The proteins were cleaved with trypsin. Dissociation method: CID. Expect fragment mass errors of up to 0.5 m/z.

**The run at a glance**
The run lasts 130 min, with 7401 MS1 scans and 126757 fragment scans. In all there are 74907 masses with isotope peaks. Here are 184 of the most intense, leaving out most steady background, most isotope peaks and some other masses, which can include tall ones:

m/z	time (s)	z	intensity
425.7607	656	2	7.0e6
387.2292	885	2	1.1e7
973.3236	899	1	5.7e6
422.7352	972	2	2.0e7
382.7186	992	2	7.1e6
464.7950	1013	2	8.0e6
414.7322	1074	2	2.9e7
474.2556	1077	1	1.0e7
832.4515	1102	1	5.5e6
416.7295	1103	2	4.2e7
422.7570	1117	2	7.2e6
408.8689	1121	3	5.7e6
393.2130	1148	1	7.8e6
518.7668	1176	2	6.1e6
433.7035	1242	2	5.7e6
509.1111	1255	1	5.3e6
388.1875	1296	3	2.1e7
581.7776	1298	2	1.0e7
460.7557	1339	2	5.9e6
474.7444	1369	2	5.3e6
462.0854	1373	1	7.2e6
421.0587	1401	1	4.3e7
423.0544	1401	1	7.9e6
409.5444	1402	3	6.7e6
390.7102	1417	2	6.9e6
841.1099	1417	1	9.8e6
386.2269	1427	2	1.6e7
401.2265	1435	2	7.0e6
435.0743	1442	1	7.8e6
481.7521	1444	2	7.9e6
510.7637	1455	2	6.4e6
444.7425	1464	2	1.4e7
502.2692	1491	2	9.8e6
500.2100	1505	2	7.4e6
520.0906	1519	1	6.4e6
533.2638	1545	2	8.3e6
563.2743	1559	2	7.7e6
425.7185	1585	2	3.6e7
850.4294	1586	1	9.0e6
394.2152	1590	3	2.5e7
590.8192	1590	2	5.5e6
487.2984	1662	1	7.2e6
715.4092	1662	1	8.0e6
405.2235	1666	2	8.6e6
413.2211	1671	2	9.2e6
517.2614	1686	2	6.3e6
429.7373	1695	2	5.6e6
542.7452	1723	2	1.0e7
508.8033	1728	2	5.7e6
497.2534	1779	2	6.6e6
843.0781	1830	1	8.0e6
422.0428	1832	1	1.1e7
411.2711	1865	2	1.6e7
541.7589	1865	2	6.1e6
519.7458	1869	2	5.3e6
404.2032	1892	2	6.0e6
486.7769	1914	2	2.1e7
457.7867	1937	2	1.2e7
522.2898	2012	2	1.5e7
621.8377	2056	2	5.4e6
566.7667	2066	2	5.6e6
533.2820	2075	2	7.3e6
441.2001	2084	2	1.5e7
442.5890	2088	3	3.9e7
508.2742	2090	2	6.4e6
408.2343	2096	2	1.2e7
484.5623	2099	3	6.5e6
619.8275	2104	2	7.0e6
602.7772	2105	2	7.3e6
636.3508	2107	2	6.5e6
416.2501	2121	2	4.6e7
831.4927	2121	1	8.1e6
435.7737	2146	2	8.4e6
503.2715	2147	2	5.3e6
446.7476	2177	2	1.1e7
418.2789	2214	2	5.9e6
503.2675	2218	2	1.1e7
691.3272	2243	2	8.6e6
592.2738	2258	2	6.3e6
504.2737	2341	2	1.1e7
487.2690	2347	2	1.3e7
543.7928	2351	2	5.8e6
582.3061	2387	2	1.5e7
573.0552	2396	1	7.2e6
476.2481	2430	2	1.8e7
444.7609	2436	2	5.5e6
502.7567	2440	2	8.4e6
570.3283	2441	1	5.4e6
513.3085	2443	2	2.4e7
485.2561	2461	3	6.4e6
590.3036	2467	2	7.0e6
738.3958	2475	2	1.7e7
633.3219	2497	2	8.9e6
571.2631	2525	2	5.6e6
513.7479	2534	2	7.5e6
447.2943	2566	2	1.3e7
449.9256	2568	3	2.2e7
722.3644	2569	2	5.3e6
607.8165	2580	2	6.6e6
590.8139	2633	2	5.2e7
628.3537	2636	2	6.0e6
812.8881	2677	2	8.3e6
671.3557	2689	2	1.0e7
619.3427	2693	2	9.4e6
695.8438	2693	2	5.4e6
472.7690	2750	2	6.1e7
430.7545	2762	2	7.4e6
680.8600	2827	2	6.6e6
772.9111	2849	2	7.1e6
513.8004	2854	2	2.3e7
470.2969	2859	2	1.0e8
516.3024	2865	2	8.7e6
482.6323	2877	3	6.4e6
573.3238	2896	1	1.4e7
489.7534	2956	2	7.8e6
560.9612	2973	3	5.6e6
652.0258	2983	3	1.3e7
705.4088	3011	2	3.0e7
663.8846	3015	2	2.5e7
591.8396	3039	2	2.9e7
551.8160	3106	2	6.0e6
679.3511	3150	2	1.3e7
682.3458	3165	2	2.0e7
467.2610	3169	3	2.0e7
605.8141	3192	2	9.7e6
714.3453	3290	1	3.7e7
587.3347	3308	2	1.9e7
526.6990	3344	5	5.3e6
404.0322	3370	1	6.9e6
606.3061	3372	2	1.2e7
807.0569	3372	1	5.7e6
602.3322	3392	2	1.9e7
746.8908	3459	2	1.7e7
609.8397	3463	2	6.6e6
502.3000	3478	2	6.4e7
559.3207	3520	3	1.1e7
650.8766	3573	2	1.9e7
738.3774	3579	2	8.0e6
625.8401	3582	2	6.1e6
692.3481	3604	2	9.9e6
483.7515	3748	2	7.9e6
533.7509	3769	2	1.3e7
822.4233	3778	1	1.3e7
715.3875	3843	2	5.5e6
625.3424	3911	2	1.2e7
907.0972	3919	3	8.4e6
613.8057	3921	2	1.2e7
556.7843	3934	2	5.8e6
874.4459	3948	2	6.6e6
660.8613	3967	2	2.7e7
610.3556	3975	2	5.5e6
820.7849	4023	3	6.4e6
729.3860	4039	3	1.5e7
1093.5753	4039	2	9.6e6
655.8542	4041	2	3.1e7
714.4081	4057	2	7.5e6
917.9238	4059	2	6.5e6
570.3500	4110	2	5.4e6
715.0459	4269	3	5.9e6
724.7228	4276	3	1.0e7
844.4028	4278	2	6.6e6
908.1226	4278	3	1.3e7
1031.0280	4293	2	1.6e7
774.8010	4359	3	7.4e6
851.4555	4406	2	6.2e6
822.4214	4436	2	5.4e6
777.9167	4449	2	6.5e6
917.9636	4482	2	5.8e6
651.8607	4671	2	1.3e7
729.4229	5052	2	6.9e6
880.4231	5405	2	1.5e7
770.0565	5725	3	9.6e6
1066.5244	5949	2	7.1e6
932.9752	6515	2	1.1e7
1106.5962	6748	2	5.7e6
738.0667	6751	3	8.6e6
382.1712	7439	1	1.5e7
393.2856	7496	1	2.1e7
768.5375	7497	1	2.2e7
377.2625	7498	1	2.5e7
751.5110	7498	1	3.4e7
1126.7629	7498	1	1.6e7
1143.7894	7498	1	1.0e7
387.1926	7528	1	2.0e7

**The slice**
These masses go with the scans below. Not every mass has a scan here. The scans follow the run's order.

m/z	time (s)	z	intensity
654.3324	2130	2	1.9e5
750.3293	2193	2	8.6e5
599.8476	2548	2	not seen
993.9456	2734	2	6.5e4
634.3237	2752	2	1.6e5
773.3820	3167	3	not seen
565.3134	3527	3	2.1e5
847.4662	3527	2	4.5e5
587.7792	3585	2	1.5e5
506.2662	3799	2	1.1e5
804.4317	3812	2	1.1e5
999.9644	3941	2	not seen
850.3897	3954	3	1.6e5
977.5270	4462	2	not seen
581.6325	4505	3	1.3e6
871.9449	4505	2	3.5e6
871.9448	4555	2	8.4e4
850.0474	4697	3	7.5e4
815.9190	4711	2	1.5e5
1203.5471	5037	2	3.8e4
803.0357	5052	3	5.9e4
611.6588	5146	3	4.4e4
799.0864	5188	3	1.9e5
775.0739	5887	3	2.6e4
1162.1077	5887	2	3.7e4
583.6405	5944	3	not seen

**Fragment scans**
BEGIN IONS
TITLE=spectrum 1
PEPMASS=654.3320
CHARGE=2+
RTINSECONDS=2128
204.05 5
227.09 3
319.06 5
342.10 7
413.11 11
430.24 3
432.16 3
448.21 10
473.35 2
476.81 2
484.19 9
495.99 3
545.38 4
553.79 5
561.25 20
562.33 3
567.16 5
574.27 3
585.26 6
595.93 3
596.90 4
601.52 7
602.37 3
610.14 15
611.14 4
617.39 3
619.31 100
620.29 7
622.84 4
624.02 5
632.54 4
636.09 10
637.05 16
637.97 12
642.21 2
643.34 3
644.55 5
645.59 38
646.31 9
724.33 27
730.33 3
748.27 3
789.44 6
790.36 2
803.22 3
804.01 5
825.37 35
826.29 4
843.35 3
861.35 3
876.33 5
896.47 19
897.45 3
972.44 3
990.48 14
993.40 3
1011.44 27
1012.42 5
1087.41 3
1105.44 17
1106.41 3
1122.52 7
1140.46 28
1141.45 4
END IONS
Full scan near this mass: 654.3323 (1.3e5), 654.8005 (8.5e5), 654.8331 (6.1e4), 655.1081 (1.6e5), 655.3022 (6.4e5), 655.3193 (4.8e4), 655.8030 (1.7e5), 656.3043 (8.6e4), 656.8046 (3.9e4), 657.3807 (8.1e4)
ID: AFVNSGSAAAGIDK - 0.99
Marked peaks: y6 = 574.27; y9 = 789.44; y11 = 990.48; y13++ = 619.31; y11-H2O = 972.44; b7-NH3 = 646.31; prec-H2O++ = 645.59; y9 M+1 = 790.36

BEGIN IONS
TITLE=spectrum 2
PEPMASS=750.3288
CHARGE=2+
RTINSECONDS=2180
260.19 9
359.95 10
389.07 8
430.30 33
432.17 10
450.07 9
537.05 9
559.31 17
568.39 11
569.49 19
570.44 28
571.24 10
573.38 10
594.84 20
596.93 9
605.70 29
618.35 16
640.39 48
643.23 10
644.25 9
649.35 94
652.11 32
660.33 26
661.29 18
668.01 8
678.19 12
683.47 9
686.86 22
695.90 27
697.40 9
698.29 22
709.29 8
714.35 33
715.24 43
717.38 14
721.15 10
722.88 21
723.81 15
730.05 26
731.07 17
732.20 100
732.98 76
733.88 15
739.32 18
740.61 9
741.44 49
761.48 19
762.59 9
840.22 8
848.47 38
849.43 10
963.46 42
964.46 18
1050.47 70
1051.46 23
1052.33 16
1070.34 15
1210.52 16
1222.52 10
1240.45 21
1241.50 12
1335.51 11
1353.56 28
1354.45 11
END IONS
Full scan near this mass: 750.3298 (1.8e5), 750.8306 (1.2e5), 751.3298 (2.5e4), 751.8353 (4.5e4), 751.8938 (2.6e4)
ID: DSSC(cam)SDSTTEGLIK - 0.99
Marked peaks: y2 = 260.19; y4 = 430.30; y5 = 559.31; y6 = 660.33; y7 = 761.48; y8 = 848.47; y9 = 963.46; y10 = 1050.47; y11 = 1210.52; y12++ = 649.35; b4 = 450.07; b5 = 537.05; b6 = 652.11; b7 = 739.32; b8 = 840.22; b10 = 1070.34; b12 = 1240.45; b13 = 1353.56; y12-H2O++ = 640.39; b4-H2O = 432.17; b7-H2O = 721.15; b12-H2O = 1222.52; b13-H2O = 1335.51; prec-H2O++ = 741.44; y7 M+1 = 762.59; y8 M+1 = 849.43; y9 M+1 = 964.46; y10 M+1 = 1051.46; b12 M+1 = 1241.50; b13 M+1 = 1354.45

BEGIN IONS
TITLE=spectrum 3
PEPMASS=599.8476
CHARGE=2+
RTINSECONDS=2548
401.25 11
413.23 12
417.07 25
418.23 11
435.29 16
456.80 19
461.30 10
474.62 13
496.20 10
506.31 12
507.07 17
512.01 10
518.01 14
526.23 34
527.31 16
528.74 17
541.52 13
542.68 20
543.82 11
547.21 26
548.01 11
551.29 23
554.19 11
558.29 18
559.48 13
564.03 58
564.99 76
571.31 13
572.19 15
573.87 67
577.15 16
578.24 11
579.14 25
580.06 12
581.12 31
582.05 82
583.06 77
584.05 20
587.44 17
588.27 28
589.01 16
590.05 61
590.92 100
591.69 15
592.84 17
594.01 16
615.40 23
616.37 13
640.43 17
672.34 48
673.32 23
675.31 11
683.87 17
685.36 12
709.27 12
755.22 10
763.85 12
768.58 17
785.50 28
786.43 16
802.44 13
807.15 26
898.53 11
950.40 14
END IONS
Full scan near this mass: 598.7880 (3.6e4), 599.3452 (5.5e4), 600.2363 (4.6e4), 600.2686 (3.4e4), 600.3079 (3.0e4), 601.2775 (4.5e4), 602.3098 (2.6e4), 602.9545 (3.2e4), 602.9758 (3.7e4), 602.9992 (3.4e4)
ID: GEIIIGGPNVTK selected as M+1 - 0.99
Marked peaks: y4 = 461.30; y5 = 558.29; y6 = 615.40; y7 = 672.34; y8 = 785.50; y9 = 898.53; b4 = 413.23; b5 = 526.23; b7 = 640.43; b10 = 950.40; prec-H2O++ = 590.05; b5 M+1 = 527.31; y7 M+1 = 673.32; y8 M+1 = 786.43

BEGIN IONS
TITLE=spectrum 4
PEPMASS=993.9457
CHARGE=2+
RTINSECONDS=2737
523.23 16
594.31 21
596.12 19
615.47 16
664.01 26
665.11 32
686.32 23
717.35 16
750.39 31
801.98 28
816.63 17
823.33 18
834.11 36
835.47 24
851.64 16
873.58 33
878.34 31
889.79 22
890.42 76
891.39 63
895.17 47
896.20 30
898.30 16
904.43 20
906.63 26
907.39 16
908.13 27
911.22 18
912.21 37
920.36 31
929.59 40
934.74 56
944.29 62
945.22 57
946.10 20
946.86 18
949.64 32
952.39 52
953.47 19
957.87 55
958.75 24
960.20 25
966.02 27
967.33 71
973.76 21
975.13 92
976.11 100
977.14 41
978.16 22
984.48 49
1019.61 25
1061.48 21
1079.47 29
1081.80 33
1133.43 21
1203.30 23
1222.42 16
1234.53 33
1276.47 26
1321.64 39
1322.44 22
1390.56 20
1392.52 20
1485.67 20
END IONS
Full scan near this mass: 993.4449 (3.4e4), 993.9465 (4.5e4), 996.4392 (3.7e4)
ID: ETGDVYSTNEPQAAFNSR selected as M+1 - 0.99
Marked peaks: y4 = 523.23; y5 = 594.31; y8 = 890.42; y9 = 1019.61; y10 = 1133.43; y11 = 1234.53; y12 = 1321.64; y16++ = 878.34; b9 = 967.33; b13 = 1392.52; b8-H2O = 835.47; b10-NH3 = 1079.47; b6 or y6 = 665.11; prec-H2O++ = 984.48; y12 M+1 = 1322.44

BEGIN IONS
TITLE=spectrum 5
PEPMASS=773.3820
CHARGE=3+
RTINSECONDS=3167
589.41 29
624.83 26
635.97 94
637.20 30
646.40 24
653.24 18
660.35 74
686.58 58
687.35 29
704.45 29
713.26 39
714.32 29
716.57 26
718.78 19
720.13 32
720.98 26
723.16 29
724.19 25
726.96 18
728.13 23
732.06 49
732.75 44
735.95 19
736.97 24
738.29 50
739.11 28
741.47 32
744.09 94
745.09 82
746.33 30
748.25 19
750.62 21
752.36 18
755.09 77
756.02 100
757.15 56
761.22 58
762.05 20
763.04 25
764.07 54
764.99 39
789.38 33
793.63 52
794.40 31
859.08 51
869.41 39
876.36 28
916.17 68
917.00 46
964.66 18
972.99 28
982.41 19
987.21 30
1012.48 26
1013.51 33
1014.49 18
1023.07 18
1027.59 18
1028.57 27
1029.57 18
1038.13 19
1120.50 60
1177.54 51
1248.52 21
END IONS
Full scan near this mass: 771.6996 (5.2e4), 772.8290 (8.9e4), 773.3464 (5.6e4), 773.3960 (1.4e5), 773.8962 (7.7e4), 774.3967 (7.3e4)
ID: unidentified

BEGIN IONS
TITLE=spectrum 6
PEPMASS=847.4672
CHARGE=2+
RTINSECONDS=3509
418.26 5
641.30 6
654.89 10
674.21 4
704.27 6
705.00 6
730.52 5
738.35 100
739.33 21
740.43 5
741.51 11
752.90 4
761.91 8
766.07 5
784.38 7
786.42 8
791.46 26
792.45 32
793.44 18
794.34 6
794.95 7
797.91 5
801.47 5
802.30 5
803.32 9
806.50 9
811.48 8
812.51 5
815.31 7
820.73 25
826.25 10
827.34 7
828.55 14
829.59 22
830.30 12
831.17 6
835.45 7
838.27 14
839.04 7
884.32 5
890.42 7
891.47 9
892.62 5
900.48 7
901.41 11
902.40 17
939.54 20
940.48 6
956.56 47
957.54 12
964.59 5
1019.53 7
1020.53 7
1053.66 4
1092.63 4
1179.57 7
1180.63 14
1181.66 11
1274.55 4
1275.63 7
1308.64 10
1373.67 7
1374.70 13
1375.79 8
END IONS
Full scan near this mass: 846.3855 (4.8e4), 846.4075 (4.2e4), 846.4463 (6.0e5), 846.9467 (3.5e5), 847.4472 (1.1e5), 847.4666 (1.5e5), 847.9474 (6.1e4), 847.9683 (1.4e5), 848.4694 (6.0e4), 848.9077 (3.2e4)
ID: LVQNFQLLPPPGQDK - 0.90
Marked peaks: y6 = 641.30; y7 = 738.35; y9 = 964.59; y10 = 1092.63; y13++ = 741.51; b6 = 730.52; b8 = 956.56; b9 = 1053.66; b8-NH3 = 939.54; prec-H2O++ = 838.27; y7 M+1 = 739.33; b8-NH3 M+1 = 940.48; b8 M+1 = 957.54

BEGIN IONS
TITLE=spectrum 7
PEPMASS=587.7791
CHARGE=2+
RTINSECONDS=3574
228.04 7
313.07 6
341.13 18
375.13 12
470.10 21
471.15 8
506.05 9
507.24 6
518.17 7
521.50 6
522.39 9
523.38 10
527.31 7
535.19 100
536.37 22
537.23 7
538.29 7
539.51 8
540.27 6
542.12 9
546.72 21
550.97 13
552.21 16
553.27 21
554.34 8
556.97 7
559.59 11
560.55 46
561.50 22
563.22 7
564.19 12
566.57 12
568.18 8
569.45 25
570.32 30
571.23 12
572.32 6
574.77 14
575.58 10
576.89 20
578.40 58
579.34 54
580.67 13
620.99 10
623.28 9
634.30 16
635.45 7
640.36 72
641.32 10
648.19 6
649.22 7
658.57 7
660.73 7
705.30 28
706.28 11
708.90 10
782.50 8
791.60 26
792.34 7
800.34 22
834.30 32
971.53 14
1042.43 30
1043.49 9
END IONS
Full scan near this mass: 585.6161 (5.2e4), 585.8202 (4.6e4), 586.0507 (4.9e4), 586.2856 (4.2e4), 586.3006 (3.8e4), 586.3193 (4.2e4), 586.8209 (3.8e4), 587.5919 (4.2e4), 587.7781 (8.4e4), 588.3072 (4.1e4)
ID: NILEGLC(cam)GNAN - 0.99
Marked peaks: y4 = 375.13; y5 = 535.19; y6 = 648.19; y7 = 705.30; y8 = 834.30; b2 = 228.04; b3 = 341.13; b4 = 470.10; b5 = 527.31; b6 = 640.36; b7 = 800.34; b9 = 971.53; b10 = 1042.43; y5-NH3 = 518.17; b6-NH3 = 623.28; a3 = 313.07; prec-H2O++ = 578.40; b4 M+1 = 471.15; y5 M+1 = 536.37; b6 M+1 = 641.32; y7 M+1 = 706.28

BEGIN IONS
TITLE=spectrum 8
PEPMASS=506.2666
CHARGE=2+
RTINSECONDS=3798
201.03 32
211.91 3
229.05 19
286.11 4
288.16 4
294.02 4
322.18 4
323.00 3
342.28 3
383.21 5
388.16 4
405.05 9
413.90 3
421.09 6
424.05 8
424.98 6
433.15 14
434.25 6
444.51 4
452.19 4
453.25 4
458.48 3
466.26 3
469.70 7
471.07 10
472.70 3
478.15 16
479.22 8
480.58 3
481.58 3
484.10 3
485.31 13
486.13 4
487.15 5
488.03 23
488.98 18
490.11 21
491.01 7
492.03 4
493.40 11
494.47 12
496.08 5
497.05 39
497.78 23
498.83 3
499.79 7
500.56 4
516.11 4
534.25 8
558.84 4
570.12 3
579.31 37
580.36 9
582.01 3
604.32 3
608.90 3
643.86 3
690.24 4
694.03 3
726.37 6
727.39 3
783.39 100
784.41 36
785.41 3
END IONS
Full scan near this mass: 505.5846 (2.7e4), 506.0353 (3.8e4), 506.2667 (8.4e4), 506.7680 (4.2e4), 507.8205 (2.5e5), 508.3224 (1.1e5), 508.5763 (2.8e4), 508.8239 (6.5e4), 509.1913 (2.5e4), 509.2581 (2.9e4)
ID: DIGFTGVFR - 0.99
Marked peaks: y2 = 322.18; y4 = 478.15; y5 = 579.31; y6 = 726.37; y7 = 783.39; b2 = 229.05; b3 = 286.11; b4 = 433.15; b5 = 534.25; b7 = 690.24; a2 = 201.03; prec-H2O++ = 497.05; y5 M+1 = 580.36; y6 M+1 = 727.39; y7 M+1 = 784.41

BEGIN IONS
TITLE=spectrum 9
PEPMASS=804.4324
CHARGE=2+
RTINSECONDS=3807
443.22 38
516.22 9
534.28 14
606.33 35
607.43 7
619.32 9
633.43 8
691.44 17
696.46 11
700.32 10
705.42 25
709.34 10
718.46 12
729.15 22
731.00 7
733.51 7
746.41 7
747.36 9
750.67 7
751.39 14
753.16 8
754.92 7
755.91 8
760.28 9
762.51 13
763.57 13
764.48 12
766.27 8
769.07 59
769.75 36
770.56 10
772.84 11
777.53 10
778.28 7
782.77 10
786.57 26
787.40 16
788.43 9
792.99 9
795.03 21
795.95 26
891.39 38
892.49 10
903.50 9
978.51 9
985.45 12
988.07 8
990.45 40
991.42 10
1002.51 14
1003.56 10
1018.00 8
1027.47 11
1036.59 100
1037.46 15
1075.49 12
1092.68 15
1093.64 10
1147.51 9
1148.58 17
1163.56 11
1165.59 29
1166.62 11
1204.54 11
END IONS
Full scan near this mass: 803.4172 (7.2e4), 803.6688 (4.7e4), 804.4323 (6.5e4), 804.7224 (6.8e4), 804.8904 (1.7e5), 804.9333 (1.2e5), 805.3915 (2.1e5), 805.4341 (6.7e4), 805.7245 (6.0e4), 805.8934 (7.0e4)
ID: VVFVANSWVYPQAK - 0.99
Marked peaks: y4 = 443.22; y5 = 606.33; y6 = 705.42; y7 = 891.39; y8 = 978.51; y9 = 1092.68; y10 = 1163.56; y13++ = 754.92; b5 = 516.22; b8 = 903.50; b9 = 1002.51; b10 = 1165.59; y9-NH3 = 1075.49; b7-NH3 = 700.32; b10-H2O = 1147.51; b10-NH3 = 1148.58; y5 M+1 = 607.43; y7 M+1 = 892.49; b9 M+1 = 1003.56; y9 M+1 = 1093.64; b10 M+1 = 1166.62

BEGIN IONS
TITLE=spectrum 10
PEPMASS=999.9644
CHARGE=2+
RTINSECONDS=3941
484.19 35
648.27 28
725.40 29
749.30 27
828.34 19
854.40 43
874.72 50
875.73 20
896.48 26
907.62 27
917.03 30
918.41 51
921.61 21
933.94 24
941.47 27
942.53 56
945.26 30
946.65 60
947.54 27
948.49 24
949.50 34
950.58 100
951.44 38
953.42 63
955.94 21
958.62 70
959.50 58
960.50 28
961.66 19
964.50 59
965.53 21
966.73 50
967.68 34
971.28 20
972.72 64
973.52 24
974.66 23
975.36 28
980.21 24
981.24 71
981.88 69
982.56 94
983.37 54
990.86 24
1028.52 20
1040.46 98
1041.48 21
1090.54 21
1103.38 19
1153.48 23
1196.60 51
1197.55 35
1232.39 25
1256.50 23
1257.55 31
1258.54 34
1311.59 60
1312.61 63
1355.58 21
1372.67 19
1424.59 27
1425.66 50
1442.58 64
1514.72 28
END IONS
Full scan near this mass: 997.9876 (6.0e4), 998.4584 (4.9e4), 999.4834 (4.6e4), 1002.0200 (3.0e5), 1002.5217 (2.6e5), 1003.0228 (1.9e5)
ID: NIESISSDISGFTGDEATR - 0.99
Marked peaks: y6 = 648.27; y7 = 749.30; y8 = 896.48; y9 = 953.42; y10 = 1040.46; y11 = 1153.48; y13 = 1355.58; y14 = 1442.58; b11 = 1103.38; y14-H2O = 1424.59; b8-H2O = 828.34; b9-H2O = 941.47; b10-H2O = 1028.52; prec-H2O++ = 990.86; y10 M+1 = 1041.48

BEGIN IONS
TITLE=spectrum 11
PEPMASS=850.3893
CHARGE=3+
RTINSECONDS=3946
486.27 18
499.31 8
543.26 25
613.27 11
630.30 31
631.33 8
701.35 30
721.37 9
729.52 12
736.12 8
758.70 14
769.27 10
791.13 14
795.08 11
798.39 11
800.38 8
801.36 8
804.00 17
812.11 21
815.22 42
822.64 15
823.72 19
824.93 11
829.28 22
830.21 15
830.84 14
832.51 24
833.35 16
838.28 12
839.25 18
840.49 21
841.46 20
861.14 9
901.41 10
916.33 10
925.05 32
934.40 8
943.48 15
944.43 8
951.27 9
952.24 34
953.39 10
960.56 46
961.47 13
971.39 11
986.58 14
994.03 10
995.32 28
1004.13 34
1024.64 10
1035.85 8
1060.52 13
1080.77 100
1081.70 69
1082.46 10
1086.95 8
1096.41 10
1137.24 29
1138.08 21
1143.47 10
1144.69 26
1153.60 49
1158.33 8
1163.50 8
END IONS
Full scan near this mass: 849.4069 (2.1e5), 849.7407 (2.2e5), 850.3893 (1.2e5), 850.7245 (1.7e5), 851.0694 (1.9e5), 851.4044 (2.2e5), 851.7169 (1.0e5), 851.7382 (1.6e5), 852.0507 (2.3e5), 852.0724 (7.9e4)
ID: SFDTLNTWHDEFLNQASPSDPK - 0.90
Marked peaks: y5 = 543.26; y6 = 630.30; y7 = 701.35; y8 = 829.28; y9 = 943.48; y20++ = 1158.33; b13++ = 804.00; b14++ = 861.14; b15++ = 925.05; b16++ = 960.56; b17++ = 1004.13; b20++ = 1153.60; y6-NH3 = 613.27; b19-H2O++ = 1086.95; y6 M+1 = 631.33; y8 M+1 = 830.21; y9 M+1 = 944.43

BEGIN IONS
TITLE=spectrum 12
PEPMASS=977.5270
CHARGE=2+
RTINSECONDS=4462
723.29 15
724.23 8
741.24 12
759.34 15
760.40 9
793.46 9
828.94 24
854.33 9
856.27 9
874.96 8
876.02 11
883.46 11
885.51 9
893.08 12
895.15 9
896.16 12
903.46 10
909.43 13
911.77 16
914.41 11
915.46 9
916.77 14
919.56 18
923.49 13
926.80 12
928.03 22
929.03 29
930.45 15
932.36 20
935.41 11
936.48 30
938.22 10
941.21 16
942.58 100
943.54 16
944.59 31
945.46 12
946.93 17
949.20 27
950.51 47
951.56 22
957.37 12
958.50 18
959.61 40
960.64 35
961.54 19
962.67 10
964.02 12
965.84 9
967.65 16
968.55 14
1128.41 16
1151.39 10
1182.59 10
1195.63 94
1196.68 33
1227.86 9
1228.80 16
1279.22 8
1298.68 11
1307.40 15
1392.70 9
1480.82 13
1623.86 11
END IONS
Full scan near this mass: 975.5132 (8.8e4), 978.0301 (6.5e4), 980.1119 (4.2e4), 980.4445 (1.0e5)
ID: no reliable match

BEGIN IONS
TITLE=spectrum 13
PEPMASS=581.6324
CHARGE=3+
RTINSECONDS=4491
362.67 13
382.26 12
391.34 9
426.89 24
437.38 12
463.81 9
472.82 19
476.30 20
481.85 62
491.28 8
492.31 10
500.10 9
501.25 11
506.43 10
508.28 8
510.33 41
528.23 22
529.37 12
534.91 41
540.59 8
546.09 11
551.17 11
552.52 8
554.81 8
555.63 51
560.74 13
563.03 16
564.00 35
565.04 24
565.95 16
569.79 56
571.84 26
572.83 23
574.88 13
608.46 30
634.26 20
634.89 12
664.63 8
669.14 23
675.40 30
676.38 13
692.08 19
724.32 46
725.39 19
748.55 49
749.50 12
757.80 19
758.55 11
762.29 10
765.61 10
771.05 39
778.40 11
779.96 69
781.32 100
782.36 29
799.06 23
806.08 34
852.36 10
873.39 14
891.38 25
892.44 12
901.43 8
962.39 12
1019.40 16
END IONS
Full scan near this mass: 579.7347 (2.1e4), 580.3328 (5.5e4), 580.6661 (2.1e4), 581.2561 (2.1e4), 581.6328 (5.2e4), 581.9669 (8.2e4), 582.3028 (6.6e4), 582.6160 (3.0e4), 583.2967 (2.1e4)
ID: AITEIFSEAGFTDITK - 0.99
Marked peaks: y4 = 476.30; y6 = 724.32; y6++ = 362.67; y7 = 781.32; y7++ = 391.34; y8 = 852.36; y8++ = 426.89; y9++ = 491.28; y10++ = 534.91; y11++ = 608.46; y14++ = 779.96; b5 = 528.23; b6 = 675.40; b7 = 762.29; b8 = 891.38; b9 = 962.39; b9++ = 481.85; b10 = 1019.40; b10++ = 510.33; b12++ = 634.26; b14++ = 748.55; b15++ = 799.06; b8-H2O = 873.39; b9-H2O++ = 472.82; b6 M+1 = 676.38; y6 M+1 = 725.39; y7 M+1 = 782.36; b8 M+1 = 892.44

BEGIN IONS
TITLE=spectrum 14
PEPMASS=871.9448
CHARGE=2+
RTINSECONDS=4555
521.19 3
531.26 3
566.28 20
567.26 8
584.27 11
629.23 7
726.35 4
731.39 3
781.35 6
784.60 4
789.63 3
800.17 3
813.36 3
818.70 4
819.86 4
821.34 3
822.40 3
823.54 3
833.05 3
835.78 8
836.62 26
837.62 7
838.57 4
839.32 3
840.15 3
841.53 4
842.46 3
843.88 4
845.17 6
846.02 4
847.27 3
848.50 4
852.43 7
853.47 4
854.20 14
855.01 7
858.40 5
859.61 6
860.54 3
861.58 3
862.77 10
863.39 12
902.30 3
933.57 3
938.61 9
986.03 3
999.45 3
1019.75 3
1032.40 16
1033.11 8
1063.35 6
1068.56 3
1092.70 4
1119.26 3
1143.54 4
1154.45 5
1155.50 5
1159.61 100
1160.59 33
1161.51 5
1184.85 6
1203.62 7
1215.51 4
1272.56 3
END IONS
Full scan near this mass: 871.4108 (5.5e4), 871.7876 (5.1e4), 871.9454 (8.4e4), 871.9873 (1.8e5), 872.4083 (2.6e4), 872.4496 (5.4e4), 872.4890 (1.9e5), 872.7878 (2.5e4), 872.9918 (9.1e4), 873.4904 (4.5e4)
ID: AITEIFSEAGFTDITK - 0.90
Marked peaks: y7 = 781.35; y8 = 852.43; y10 = 1068.56; y11 = 1215.51; y15++ = 836.62; prec-H2O++ = 862.77; y8 M+1 = 853.47

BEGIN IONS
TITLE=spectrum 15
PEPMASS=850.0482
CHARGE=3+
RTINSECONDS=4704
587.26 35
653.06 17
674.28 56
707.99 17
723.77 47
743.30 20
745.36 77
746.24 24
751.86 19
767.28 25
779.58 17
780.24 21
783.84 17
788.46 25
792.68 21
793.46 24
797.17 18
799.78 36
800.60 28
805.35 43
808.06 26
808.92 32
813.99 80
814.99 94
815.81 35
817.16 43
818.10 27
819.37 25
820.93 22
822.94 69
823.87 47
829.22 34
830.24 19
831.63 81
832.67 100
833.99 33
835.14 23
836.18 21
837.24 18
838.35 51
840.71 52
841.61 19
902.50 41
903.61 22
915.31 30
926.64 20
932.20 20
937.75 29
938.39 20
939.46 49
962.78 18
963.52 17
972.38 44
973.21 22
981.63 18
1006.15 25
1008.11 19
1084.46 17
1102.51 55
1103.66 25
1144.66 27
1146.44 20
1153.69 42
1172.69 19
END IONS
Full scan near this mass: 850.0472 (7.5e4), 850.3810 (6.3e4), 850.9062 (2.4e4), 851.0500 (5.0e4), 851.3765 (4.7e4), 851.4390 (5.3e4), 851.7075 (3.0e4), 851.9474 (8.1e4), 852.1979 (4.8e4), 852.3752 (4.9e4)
ID: IEMYSPAFYAAC(cam)TAGGIASC(cam)GLTH - 0.99
Marked peaks: y5 = 587.26; y6 = 674.28; y7 = 745.36; y9 = 915.31; y10 = 972.38; y13++ = 653.06; y15++ = 723.77; y16++ = 805.35; y22++ = 1153.69; b8 = 939.46; b9 = 1102.51; b17++ = 902.50; b18++ = 938.39; b19++ = 981.63; b22++ = 1146.44; b9-H2O = 1084.46; y12 or y22-H2O++ = 1144.66; y7 M+1 = 746.24; y10 M+1 = 973.21; b9 M+1 = 1103.66

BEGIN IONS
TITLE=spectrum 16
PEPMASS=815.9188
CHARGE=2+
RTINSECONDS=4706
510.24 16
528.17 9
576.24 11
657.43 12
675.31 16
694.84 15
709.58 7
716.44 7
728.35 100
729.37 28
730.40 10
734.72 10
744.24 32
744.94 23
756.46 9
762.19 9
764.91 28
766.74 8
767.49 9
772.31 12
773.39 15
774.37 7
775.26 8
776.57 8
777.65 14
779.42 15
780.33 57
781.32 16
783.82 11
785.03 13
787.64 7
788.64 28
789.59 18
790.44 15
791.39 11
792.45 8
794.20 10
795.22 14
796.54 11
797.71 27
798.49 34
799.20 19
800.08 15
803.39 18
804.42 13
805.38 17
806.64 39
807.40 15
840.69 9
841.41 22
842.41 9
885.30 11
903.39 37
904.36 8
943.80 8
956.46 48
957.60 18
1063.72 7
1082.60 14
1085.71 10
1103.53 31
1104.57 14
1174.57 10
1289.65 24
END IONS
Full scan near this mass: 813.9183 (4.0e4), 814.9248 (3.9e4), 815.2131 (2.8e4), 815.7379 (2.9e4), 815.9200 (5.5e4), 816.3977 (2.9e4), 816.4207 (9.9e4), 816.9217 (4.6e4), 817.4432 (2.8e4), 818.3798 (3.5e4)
ID: ELVDAFDLPDEVIR - 0.99
Marked peaks: y6 = 728.35; y7 = 841.41; y8 = 956.46; y9 = 1103.53; y10 = 1174.57; y11 = 1289.65; y12++ = 694.84; b5 = 528.17; b6 = 675.31; b8 = 903.39; b5-H2O = 510.24; b7-H2O = 772.31; b8-H2O = 885.30; prec-H2O++ = 806.64; y6 M+1 = 729.37; y7 M+1 = 842.41; b8 M+1 = 904.36; y8 M+1 = 957.60; y9 M+1 = 1104.57

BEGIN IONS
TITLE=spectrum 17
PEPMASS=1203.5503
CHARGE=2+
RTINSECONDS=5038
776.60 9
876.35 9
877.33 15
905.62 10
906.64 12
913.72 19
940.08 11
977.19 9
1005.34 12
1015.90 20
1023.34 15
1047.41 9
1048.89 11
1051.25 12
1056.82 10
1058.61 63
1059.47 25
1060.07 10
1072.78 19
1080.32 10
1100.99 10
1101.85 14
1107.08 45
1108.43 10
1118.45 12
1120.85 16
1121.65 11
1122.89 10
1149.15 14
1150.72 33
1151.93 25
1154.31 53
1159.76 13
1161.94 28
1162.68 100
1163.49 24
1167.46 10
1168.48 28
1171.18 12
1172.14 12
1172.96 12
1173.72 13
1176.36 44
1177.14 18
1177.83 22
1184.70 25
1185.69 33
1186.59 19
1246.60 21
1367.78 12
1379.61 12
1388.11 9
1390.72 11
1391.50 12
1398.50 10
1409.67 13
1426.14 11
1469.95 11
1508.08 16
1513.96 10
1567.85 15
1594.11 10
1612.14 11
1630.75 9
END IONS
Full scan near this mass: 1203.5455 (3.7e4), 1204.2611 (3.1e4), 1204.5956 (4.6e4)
ID: DFLFGASTSAYQIEGAWNEDGK - 0.80 / something unlisted - 0.20
Marked peaks: y8 = 876.35; y9 = 1005.34; y10 = 1118.45; y11 = 1246.60; y12 = 1409.67; y14 = 1567.85; y20++ = 1072.78

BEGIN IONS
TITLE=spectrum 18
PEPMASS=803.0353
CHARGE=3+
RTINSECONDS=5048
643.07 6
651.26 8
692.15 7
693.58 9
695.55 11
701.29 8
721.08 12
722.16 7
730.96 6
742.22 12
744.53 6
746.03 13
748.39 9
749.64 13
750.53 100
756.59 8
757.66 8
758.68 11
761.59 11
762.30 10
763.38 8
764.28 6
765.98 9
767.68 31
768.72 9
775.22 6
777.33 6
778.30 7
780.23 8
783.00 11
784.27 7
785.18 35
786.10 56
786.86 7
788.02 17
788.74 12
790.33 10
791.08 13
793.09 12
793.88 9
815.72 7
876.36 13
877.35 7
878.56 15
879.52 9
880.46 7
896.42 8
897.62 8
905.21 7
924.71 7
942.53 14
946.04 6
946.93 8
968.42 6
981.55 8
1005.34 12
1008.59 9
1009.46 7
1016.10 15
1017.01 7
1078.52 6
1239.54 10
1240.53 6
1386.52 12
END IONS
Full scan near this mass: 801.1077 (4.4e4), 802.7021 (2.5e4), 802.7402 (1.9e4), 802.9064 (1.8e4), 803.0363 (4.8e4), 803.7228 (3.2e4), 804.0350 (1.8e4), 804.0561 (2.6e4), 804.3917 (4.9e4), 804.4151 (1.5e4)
ID: DFLFGASTSAYQIEGAWNEDGK selected as M+1 - 0.90
Marked peaks: y6 = 748.39; y8 = 876.36; y9 = 1005.34; y14++ = 784.27; y16++ = 878.56; y18++ = 942.53; y19++ = 1016.10; b6 = 651.26; b13++ = 701.29; b14++ = 765.98; b15-H2O++ = 785.18; y8 M+1 = 877.35

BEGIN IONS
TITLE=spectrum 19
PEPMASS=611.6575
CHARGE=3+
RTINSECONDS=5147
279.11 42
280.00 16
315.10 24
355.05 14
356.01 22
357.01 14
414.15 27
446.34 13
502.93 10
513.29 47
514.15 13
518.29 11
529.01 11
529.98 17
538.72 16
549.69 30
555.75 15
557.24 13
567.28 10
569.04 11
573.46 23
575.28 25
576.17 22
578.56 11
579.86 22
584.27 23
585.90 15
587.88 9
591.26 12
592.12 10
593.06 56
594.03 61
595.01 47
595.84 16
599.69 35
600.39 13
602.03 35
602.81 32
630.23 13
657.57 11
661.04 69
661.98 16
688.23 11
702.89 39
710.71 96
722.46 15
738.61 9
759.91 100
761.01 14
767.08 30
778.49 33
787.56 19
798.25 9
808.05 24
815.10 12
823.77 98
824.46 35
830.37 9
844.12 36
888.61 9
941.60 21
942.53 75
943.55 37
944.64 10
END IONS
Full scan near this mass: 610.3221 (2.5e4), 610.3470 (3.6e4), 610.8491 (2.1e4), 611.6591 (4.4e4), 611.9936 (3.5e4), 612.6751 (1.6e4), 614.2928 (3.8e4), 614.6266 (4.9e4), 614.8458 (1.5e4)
ID: DAGAVVPTSFEALESVIK - 0.99
Marked peaks: y4 = 446.34; y5 = 575.28; y8 = 888.61; y9++ = 518.29; y12++ = 661.04; y13++ = 710.71; y14++ = 759.91; y16++ = 823.77; b4 = 315.10; b5 = 414.15; b6 = 513.29; b12++ = 573.46; b16++ = 787.56; b17++ = 844.12; b16-H2O++ = 778.49; b6 M+1 = 514.15

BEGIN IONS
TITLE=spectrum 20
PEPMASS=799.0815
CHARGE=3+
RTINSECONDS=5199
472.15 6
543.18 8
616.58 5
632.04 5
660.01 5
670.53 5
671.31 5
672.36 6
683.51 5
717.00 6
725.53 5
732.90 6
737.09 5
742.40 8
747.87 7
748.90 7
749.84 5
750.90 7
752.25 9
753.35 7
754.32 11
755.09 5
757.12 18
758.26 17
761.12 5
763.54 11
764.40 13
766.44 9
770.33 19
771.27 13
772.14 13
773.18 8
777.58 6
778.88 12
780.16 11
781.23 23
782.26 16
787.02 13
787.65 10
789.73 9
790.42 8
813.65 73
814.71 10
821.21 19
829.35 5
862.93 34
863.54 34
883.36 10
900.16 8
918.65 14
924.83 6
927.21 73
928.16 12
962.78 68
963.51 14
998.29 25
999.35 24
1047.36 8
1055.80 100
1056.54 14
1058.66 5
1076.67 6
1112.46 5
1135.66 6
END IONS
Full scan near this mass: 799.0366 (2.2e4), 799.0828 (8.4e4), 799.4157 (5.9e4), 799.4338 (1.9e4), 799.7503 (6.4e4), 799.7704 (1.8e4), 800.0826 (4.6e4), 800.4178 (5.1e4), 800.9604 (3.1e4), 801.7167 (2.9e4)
ID: DGIDAAQVIPAWLGC(cam)LPIKDDK - 0.90
Marked peaks: y13++ = 757.12; y14++ = 813.65; y15++ = 862.93; y16++ = 927.21; y17++ = 962.78; y18++ = 998.29; y19++ = 1055.80; b5 = 472.15; b6 = 543.18; b8 = 770.33; b9 = 883.36; b10-NH3 = 963.51

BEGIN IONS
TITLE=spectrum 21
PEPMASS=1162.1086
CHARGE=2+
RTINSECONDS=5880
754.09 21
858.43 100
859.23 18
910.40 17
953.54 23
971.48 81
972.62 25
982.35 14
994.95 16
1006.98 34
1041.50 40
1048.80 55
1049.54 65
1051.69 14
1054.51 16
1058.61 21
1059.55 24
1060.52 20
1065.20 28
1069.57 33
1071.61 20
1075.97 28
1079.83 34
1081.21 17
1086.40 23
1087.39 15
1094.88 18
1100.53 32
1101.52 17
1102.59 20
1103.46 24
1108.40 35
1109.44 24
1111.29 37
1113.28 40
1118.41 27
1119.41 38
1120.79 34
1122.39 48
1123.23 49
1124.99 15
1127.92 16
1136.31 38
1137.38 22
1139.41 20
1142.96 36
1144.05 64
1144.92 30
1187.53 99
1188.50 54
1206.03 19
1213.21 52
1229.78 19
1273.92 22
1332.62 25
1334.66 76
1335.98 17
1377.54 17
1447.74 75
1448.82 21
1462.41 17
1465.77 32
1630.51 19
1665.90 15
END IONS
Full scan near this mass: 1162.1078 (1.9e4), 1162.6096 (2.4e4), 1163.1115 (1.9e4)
ID: EGSGILTSMLFSELPISELTAK - 0.90
Marked peaks: y8 = 858.43; y9 = 971.48; y10 = 1100.53; y11 = 1187.53; y12 = 1334.66; y13 = 1447.74; y15 = 1665.90; b14 = 1465.77; y9-H2O = 953.54; b11-H2O = 1118.41; y8 M+1 = 859.23; y9 M+1 = 972.62; y10 M+1 = 1101.52; y11 M+1 = 1188.50; y13 M+1 = 1448.82

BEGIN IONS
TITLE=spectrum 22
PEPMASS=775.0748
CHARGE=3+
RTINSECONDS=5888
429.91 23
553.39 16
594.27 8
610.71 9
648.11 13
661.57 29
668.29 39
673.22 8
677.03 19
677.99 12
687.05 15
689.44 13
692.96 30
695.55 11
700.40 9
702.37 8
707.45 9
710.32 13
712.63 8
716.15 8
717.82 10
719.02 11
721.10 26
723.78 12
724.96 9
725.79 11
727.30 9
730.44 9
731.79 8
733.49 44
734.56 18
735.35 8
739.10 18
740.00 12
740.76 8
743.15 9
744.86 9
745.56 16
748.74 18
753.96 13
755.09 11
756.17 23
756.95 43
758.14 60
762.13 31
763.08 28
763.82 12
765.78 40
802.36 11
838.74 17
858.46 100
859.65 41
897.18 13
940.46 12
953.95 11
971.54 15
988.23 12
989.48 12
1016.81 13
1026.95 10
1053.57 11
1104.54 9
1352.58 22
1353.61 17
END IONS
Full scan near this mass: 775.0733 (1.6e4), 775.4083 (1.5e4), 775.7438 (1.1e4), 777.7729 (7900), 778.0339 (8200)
ID: EGSGILTSMLFSELPISELTAK - 0.90
Marked peaks: y8 = 858.46; y9 = 971.54; y11++ = 594.27; y12++ = 668.29; y17++ = 940.46; b13 = 1352.58; b13++ = 677.03; b14++ = 733.49; b16++ = 838.74; b20++ = 1053.57; b8-H2O = 727.30; y8 M+1 = 859.65; b13 M+1 = 1353.61

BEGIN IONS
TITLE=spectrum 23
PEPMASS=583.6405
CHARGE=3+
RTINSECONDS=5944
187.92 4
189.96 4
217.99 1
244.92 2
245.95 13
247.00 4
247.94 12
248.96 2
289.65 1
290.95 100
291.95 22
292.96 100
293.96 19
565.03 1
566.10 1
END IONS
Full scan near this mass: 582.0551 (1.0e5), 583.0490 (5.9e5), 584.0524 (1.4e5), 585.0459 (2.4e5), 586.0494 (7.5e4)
ID: SVAEELTTSIADMLLR - 0.60 / something unlisted - 0.40
Marked peaks: none made

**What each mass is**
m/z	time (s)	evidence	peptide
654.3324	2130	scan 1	AFVNSGSAAAGIDK
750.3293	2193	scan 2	DSSC(cam)SDSTTEGLIK
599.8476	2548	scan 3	GEIIIGGPNVTK selected as M+1
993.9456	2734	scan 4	ETGDVYSTNEPQAAFNSR selected as M+1
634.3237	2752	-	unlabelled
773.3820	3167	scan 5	unlabelled
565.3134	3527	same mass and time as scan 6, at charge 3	LVQNFQLLPPPGQDK
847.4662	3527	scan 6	LVQNFQLLPPPGQDK
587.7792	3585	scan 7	NILEGLC(cam)GNAN
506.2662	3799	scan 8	DIGFTGVFR
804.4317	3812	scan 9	VVFVANSWVYPQAK
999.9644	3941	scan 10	NIESISSDISGFTGDEATR
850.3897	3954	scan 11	SFDTLNTWHDEFLNQASPSDPK
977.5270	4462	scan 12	unlabelled
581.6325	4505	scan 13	AITEIFSEAGFTDITK
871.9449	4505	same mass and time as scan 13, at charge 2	AITEIFSEAGFTDITK
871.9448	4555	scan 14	AITEIFSEAGFTDITK
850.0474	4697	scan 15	IEMYSPAFYAAC(cam)TAGGIASC(cam)GLTH
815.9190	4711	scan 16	ELVDAFDLPDEVIR
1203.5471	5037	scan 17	DFLFGASTSAYQIEGAWNEDGK (uncertain)
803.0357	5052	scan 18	DFLFGASTSAYQIEGAWNEDGK selected as M+1
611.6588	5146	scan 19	DAGAVVPTSFEALESVIK
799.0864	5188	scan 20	DGIDAAQVIPAWLGC(cam)LPIKDDK
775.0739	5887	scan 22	EGSGILTSMLFSELPISELTAK
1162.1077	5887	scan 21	EGSGILTSMLFSELPISELTAK
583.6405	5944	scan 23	SVAEELTTSIADMLLR (uncertain)